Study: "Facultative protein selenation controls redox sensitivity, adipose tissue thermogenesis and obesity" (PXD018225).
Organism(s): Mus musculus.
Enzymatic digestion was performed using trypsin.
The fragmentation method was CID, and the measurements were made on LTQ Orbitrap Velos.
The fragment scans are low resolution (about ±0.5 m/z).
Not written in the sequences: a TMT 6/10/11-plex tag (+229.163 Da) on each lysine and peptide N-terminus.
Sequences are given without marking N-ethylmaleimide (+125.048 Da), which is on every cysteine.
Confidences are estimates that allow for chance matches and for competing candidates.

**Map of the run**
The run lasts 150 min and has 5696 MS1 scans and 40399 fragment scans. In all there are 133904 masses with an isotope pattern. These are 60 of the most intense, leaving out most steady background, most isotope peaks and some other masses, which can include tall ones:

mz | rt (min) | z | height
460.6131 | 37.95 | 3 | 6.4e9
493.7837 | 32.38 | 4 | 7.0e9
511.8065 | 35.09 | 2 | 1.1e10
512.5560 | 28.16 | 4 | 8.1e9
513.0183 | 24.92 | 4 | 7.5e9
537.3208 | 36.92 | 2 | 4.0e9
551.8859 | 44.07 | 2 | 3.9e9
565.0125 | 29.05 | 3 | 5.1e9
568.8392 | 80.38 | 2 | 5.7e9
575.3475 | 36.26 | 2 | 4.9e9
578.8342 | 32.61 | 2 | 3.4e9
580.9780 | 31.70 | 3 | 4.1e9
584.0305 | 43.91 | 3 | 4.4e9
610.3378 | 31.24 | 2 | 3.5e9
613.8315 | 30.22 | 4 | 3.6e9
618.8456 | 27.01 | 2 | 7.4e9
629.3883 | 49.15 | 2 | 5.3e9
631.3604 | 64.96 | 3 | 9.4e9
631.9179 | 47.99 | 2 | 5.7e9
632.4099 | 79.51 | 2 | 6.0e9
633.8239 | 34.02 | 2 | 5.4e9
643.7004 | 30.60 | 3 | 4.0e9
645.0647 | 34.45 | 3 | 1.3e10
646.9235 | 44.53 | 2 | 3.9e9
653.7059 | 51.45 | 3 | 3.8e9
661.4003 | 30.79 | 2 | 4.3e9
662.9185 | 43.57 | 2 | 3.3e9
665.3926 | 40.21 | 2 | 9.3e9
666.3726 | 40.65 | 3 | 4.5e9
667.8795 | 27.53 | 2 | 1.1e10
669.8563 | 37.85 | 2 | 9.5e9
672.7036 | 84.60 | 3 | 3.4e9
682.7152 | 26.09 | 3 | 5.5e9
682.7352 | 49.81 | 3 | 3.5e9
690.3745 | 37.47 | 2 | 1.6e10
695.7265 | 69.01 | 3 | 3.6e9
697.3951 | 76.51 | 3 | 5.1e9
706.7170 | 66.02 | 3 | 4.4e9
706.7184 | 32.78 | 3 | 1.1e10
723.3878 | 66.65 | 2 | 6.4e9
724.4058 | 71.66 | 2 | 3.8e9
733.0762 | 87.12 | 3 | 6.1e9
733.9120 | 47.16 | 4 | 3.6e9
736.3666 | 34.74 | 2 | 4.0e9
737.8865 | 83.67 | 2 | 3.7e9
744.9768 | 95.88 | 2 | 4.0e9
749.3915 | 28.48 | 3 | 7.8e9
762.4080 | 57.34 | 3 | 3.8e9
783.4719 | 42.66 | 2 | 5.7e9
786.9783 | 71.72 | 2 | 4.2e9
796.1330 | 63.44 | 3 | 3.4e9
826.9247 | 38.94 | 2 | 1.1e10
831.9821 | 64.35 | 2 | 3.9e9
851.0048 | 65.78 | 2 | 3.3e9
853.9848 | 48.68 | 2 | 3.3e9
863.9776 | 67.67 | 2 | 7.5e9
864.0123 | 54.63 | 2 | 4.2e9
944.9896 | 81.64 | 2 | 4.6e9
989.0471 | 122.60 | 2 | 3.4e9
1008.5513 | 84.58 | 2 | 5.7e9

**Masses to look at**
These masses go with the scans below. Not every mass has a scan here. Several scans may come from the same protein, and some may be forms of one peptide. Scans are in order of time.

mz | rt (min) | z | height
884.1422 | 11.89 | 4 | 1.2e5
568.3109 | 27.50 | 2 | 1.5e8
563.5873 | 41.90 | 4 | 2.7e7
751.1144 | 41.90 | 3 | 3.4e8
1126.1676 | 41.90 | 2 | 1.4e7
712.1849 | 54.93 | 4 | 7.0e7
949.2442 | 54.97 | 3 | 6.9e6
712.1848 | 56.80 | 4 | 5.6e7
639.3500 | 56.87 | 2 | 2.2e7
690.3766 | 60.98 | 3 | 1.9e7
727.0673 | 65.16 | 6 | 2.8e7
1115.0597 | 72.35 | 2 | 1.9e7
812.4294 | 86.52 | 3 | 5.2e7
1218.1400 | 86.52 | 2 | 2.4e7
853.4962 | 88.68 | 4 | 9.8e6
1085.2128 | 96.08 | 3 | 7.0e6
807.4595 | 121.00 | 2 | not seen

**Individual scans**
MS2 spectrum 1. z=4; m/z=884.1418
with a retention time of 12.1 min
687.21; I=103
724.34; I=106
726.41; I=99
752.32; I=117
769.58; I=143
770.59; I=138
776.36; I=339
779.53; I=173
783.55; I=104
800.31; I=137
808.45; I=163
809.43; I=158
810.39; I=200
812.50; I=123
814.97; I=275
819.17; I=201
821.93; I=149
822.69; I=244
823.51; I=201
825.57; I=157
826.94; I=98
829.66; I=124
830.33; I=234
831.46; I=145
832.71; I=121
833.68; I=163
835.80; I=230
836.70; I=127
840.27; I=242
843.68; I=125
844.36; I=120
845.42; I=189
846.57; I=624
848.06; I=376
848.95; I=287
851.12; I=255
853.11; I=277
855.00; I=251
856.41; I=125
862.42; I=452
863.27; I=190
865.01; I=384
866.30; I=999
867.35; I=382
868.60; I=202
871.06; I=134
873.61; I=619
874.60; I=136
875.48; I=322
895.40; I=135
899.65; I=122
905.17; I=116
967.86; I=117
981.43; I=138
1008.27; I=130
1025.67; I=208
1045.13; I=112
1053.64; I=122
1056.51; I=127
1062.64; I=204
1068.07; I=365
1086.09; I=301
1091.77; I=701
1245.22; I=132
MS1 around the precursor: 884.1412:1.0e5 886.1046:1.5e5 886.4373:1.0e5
Peptide: no reliable match

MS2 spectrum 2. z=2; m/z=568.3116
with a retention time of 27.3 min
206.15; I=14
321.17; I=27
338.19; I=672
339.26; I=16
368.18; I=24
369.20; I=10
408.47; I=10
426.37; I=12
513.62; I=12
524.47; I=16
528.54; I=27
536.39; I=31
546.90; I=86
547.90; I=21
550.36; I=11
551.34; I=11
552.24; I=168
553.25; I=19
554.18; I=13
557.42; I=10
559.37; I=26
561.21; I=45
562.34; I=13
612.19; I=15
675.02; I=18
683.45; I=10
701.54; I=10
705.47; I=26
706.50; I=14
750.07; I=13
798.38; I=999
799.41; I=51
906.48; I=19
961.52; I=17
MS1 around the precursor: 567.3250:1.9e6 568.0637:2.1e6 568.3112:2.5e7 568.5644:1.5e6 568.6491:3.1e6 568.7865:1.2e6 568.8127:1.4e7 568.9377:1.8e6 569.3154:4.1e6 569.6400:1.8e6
Peptide: PVWADYR - 95%
Fragment assignments: 798.38 -> b(5) | 338.19 -> y(2) | 799.41 -> b(5) iso1 | 321.17 -> y(2)-NH3 | 559.37 -> parent-H2O++

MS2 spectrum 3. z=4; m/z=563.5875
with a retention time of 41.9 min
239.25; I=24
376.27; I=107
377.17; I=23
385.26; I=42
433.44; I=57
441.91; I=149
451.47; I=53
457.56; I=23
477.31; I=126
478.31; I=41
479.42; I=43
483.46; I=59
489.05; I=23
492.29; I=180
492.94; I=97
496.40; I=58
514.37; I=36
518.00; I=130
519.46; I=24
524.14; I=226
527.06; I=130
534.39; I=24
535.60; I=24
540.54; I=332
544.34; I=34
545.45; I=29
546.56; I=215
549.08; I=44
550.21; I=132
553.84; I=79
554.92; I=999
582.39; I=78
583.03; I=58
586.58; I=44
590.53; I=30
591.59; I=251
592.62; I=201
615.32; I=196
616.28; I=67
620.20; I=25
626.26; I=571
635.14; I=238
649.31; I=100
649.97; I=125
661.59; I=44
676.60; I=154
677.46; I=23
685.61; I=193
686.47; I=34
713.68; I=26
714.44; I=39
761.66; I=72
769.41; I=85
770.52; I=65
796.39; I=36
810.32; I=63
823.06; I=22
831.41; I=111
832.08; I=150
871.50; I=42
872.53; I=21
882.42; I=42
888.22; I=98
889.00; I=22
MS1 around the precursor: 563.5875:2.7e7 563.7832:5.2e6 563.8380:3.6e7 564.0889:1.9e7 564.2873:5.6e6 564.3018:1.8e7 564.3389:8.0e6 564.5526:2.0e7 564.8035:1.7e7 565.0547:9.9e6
Peptide: EANAPGLTSGPRPLALTK - 99%
Fragment assignments: 540.54 -> y(14)-H2O+++ | 591.59 -> y(9)++ | 635.14 -> y(10)++ | 546.56 -> y(14)+++ | 615.32 -> b(4) | 685.61 -> y(11)++ | 676.60 -> y(11)-H2O++ | 441.91 -> b(7)++ | 477.31 -> y(2) | 831.41 -> b(15)++ | 376.27 -> y(1) | 888.22 -> b(16)++ | 769.41 -> b(6) | 616.28 -> b(4) iso1 | 882.42 -> b(7) | 871.50 -> y(6) | 478.31 -> y(2) iso1 | 544.34 -> b(3) | 590.53 -> y(3) | 377.17 -> y(1) iso1 | 872.53 -> y(6) iso1

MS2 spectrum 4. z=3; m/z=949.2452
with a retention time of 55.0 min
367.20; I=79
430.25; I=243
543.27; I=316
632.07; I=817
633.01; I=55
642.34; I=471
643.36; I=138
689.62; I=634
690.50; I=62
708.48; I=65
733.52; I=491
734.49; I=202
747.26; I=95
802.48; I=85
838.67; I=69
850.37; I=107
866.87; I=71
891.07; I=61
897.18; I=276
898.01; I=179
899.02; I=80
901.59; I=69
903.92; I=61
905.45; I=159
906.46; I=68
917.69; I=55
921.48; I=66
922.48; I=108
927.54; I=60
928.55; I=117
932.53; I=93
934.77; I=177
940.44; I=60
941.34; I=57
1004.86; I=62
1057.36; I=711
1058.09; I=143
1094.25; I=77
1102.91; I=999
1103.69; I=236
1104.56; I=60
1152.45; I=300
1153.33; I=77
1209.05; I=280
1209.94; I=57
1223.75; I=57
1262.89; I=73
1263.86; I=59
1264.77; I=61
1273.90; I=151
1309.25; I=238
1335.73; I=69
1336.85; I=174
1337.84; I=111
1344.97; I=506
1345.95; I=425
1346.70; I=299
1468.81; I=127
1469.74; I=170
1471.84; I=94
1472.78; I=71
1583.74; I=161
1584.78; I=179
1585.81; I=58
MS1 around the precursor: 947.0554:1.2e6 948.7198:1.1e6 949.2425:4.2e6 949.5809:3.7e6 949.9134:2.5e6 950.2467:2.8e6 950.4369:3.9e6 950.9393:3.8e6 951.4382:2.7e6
Peptide: AEIVPVTTTVLDDKGDKK - 99%
Fragment assignments: 1102.91 -> y(14)++ | 632.07 -> y(5)++ | 1057.36 -> b(16)++ | 689.62 -> y(6)++ | 733.52 -> y(2) | 642.34 -> b(4) | 543.27 -> b(3) | 1152.45 -> y(15)++ | 1209.05 -> y(16)++ | 430.25 -> b(2) | 734.49 -> y(2) iso1 | 1584.78 -> b(13) iso1 | 1583.74 -> b(13) | 905.45 -> y(4) | 643.36 -> b(4) iso1 | 1468.81 -> b(12) | 922.48 -> b(7)-NH3 | 367.20 -> y(2)++ | 1262.89 -> y(5) | 838.67 -> b(6) | 1335.73 -> b(11)-H2O | 906.46 -> y(4) iso1 | 921.48 -> b(7)-H2O | 1263.86 -> y(5) iso1

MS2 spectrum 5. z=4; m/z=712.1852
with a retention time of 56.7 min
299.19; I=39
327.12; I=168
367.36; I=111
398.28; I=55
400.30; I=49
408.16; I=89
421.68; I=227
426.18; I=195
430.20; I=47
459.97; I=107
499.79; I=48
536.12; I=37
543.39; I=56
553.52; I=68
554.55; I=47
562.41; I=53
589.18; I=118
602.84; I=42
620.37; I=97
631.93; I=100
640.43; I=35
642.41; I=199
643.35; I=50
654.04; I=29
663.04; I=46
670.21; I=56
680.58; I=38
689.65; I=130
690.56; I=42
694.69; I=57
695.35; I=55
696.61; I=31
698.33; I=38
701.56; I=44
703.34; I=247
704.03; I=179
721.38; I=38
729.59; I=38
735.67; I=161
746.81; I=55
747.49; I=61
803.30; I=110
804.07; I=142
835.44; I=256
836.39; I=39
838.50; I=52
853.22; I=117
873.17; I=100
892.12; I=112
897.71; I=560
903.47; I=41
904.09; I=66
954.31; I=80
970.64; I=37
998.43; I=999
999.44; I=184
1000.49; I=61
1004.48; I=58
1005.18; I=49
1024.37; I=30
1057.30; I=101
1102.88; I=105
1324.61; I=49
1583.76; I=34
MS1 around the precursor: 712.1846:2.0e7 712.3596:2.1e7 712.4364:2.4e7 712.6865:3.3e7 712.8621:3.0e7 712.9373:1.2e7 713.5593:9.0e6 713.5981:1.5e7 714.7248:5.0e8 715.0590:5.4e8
The same neutral mass as scan 4, in a different charge state, but 2 min later. Recurring here: that scan's b(4), b(6), b(13), b(16)++, y(2)++, y(5)++, y(6)++ and y(14)++.
Peptide: AEIVPVTTTVLDDKGDKK - 99%
Fragment assignments: 703.34 -> y(13)+++ | 642.41 -> b(4) | 689.65 -> y(6)++ | 853.22 -> y(9)++ | 367.36 -> y(2)++ | 1102.88 -> y(14)++ | 1057.30 -> b(16)++ | 631.93 -> y(5)++ | 954.31 -> y(11)++ | 1004.48 -> y(12)++ | 670.21 -> y(12)+++ | 543.39 -> b(3) | 562.41 -> b(9)-H2O++ | 838.50 -> b(6) | 643.35 -> b(4) iso1 | 430.20 -> b(2) | 602.84 -> y(10)+++ | 903.47 -> y(10)++ | 721.38 -> b(5)-H2O | 1583.76 -> b(13)

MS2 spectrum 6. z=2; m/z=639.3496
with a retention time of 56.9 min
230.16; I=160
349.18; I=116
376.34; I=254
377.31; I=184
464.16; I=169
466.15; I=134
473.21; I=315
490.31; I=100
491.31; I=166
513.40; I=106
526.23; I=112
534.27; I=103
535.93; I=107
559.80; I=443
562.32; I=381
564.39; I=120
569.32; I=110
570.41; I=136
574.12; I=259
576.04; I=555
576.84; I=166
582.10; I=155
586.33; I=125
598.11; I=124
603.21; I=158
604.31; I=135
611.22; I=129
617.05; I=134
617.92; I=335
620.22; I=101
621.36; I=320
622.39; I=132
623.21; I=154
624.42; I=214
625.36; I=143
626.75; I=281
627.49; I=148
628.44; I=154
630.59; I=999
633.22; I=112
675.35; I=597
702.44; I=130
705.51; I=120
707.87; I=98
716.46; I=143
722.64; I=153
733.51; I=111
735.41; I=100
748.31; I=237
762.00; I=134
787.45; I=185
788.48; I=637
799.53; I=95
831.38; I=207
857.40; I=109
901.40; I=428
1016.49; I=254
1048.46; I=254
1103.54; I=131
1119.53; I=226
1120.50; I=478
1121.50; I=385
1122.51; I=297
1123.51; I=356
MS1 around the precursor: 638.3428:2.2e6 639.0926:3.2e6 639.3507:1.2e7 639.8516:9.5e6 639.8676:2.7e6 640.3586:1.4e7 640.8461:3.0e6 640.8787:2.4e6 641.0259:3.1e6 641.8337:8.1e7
Peptide: FNAILCSR - 99%
Fragment assignments: 630.59 -> parent-H2O++ | 788.48 -> b(5) | 675.35 -> b(4) | 901.40 -> y(7) | 562.32 -> b(3) | 473.21 -> b(2)-H2O or y(3)-NH3 | 1016.49 -> b(6) | 787.45 -> y(6) | 491.31 -> b(2) | 603.21 -> y(4) | 716.46 -> y(5) | 1103.54 -> b(7) | 349.18 -> a(1) | 534.27 -> a(3) | 490.31 -> y(3)

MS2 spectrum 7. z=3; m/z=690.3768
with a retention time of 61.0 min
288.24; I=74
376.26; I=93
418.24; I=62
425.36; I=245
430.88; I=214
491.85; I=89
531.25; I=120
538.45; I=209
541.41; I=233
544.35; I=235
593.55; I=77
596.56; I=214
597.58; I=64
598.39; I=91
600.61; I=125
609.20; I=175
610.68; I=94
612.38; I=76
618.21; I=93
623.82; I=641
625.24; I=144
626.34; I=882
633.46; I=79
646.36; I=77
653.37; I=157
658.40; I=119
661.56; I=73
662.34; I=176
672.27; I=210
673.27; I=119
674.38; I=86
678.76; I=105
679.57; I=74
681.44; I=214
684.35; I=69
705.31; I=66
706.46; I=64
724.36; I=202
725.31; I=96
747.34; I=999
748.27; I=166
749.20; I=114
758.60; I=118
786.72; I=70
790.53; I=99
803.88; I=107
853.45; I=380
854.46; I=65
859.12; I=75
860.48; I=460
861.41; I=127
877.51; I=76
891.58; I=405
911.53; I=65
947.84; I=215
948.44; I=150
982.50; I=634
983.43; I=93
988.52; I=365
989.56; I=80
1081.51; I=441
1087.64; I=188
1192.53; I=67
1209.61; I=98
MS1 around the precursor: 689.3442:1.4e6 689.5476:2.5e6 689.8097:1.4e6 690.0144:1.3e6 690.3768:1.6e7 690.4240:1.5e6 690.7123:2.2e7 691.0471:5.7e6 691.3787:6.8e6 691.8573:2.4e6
Peptide: TSLSEIQVEEDALHLR - 99%
Fragment assignments: 747.34 -> b(5) | 982.50 -> y(8) | 860.48 -> b(6) | 1081.51 -> y(9) | 891.58 -> b(14)++ | 853.45 -> y(7) | 988.52 -> b(7) | 425.36 -> y(3) | 544.35 -> b(8)++ | 541.41 -> y(9)++ | 430.88 -> b(6)++ | 538.45 -> y(4) | 724.36 -> y(6) | 1087.64 -> b(8) | 662.34 -> y(11)++ | 748.27 -> b(5) iso1 | 948.44 -> b(15)++ | 861.41 -> b(6) iso1 | 531.25 -> b(3) | 1209.61 -> y(10) | 725.31 -> y(6) iso1 | 983.43 -> y(8) iso1 | 618.21 -> b(4) | 491.85 -> y(8)++ | 989.56 -> b(7) iso1 | 288.24 -> y(2) | 684.35 -> parent-H2O+++ | 1192.53 -> y(10)-NH3 | 854.46 -> y(7) iso1 | 418.24 -> b(2)

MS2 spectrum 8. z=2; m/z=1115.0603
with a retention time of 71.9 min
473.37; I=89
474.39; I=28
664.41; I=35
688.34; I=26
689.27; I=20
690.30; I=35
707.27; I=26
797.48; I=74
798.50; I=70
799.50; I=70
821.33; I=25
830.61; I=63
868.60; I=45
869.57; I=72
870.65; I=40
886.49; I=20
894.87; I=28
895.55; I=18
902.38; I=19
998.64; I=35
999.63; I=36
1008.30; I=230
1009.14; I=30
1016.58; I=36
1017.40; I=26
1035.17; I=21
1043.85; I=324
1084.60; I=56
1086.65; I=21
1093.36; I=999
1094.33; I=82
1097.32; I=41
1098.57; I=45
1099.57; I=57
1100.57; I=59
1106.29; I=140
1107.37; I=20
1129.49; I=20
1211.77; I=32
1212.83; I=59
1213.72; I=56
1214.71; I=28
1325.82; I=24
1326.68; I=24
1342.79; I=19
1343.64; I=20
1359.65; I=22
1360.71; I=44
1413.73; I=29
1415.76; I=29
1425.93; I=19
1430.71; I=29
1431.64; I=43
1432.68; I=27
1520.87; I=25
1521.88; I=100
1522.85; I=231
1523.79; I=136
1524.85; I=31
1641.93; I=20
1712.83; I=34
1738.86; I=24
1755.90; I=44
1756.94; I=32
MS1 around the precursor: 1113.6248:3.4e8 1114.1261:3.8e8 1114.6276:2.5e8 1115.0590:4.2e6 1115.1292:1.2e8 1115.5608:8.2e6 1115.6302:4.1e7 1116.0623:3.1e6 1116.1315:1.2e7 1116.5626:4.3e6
Peptide: DATEIQNIQIADGDICR - 60%
Fragment assignments: 1106.29 -> parent-H2O++ | 869.57 -> b(6)-H2O | 1098.57 -> y(9)-NH3 | 870.65 -> b(6)-H2O iso1 | 1712.83 -> y(14) | 688.34 -> y(5) | 1086.65 -> a(8)

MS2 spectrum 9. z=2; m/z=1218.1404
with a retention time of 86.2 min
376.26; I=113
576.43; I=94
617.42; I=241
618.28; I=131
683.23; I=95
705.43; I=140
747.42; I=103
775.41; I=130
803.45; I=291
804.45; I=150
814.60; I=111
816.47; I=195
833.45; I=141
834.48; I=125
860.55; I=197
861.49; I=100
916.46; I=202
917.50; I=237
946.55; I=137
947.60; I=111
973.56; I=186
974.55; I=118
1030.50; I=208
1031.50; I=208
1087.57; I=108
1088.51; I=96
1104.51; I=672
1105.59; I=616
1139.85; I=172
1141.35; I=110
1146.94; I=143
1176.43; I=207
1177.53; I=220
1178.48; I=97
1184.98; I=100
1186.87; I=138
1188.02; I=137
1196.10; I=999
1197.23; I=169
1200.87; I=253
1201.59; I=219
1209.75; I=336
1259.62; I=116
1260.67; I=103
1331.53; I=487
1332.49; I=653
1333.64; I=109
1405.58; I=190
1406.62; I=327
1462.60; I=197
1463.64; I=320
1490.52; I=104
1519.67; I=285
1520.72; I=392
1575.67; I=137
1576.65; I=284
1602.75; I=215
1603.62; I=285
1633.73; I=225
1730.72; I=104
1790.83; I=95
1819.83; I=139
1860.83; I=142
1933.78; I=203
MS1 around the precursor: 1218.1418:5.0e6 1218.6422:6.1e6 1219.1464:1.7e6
Peptide: SWNWLNGEDSAIQETVK - 99%
Fragment assignments: 1104.51 -> y(8) | 1331.53 -> b(9) | 803.45 -> b(4) | 1519.67 -> y(12) | 617.42 -> b(3) | 1201.59 -> y(9)-H2O | 1602.75 -> b(12) | 1030.50 -> b(6) | 916.46 -> b(5) | 816.47 -> y(5)-NH3 | 1405.58 -> y(11) | 804.45 -> b(4) iso1 | 833.45 -> y(5) | 705.43 -> y(4) | 946.55 -> y(6) | 775.41 -> a(4) | 376.26 -> y(1) | 1087.57 -> b(7) | 1730.72 -> b(13) | 576.43 -> y(3)

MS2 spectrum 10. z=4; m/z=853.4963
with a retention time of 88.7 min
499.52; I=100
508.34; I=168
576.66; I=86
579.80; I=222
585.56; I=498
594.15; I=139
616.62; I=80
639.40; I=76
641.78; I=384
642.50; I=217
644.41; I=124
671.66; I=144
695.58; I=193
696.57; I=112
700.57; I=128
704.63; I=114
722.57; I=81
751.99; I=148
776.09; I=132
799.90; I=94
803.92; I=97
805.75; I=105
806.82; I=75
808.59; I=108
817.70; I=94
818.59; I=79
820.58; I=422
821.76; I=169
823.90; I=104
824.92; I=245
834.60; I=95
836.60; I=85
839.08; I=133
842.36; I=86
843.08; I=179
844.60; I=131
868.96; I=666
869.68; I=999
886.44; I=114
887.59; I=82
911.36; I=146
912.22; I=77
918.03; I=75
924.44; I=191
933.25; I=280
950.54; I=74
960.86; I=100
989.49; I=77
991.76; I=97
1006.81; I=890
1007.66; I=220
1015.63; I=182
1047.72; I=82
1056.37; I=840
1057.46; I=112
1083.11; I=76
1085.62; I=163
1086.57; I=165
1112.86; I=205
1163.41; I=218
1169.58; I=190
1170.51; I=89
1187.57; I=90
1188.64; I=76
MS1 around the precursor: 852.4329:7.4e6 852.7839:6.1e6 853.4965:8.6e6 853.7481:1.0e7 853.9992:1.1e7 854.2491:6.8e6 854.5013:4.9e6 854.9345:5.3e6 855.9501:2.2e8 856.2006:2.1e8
Peptide: VSLDNQEATIVFQPHLITAEEIKK - 99%
Fragment assignments: 1006.81 -> y(13)++ | 1056.37 -> y(14)++ | 868.96 -> y(11)++ | 820.58 -> y(10)++ | 933.25 -> y(12)++ | 1163.41 -> y(16)++ | 1112.86 -> y(15)++ | 695.58 -> y(8)++ | 1169.58 -> b(9)-H2O | 1015.63 -> b(7) | 1086.57 -> b(8) | 644.41 -> b(4) | 886.44 -> b(6) or b(14)++ | 1187.57 -> b(9) | 1170.51 -> b(9)-H2O iso1 | 1188.64 -> b(9) iso1

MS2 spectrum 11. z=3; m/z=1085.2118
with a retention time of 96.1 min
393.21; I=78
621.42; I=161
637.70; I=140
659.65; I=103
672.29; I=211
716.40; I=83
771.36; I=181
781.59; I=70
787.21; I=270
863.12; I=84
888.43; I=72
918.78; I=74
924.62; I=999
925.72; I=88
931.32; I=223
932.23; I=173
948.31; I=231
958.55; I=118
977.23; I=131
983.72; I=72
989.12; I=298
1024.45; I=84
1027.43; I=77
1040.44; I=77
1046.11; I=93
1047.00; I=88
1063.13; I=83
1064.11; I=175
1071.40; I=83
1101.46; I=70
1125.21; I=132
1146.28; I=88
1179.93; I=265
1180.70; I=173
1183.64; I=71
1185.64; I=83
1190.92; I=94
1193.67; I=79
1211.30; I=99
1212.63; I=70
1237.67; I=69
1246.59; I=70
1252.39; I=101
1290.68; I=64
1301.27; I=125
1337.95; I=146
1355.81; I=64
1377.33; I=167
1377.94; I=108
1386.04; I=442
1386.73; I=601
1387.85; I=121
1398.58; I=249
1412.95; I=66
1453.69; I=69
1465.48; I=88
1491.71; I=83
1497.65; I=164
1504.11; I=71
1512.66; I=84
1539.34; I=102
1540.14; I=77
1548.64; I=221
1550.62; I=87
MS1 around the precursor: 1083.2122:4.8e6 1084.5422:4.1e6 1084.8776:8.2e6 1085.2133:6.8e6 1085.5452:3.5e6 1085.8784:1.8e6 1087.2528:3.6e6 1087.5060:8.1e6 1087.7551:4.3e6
Peptide: unidentified

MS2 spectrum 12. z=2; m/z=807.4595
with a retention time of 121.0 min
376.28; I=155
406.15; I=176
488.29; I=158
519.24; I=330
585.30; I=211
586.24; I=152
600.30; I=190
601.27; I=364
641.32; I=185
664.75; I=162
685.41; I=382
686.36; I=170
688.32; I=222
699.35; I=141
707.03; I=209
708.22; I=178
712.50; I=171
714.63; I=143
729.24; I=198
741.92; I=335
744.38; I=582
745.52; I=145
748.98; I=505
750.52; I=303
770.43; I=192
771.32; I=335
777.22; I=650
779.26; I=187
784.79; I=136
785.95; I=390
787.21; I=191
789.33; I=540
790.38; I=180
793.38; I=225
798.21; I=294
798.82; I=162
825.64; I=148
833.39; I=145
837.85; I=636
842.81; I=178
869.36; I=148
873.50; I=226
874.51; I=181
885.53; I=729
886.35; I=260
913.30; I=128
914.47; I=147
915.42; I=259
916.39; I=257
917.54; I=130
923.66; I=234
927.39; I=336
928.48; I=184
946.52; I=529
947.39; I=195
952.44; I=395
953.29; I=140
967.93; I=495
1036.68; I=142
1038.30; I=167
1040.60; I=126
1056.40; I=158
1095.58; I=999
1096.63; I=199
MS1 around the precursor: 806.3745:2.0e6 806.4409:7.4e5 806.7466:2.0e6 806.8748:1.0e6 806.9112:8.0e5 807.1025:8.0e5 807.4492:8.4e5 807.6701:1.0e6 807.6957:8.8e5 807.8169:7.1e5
Peptide: unknown

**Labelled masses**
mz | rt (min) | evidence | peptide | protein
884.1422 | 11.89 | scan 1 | unassigned | -
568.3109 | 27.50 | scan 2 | PVWADYR | Mrps18b
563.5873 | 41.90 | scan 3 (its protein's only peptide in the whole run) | EANAPGLTSGPRPLALTK | Sumf1 (rests on one peptide)
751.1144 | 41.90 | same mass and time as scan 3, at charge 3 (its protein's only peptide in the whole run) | EANAPGLTSGPRPLALTK | Sumf1 (rests on one peptide)
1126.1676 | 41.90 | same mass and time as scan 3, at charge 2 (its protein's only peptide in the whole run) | EANAPGLTSGPRPLALTK | Sumf1 (rests on one peptide)
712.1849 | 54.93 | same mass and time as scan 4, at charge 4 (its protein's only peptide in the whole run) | AEIVPVTTTVLDDKGDKK | Acaa1a (rests on one peptide)
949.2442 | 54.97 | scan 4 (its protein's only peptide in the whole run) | AEIVPVTTTVLDDKGDKK | Acaa1a (rests on one peptide)
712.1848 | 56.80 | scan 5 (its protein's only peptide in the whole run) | AEIVPVTTTVLDDKGDKK | Acaa1a (rests on one peptide)
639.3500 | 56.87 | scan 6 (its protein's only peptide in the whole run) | FNAILCSR | Anxa11 (rests on one peptide)
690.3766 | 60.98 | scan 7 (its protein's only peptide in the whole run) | TSLSEIQVEEDALHLR | Angptl8 (rests on one peptide)
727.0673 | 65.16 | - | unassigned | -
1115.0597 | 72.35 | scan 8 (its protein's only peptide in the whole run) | DATEIQNIQIADGDICR (uncertain) | Vps26c, if the peptide is right (rests on one peptide)
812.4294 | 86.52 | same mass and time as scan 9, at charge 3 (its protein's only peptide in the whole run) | SWNWLNGEDSAIQETVK | Gas6 (rests on one peptide)
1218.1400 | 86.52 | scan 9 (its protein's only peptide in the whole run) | SWNWLNGEDSAIQETVK | Gas6 (rests on one peptide)
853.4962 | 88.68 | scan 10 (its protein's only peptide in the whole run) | VSLDNQEATIVFQPHLITAEEIKK | Atp7a (rests on one peptide)
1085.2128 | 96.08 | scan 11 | unassigned | -
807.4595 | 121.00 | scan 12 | unassigned | -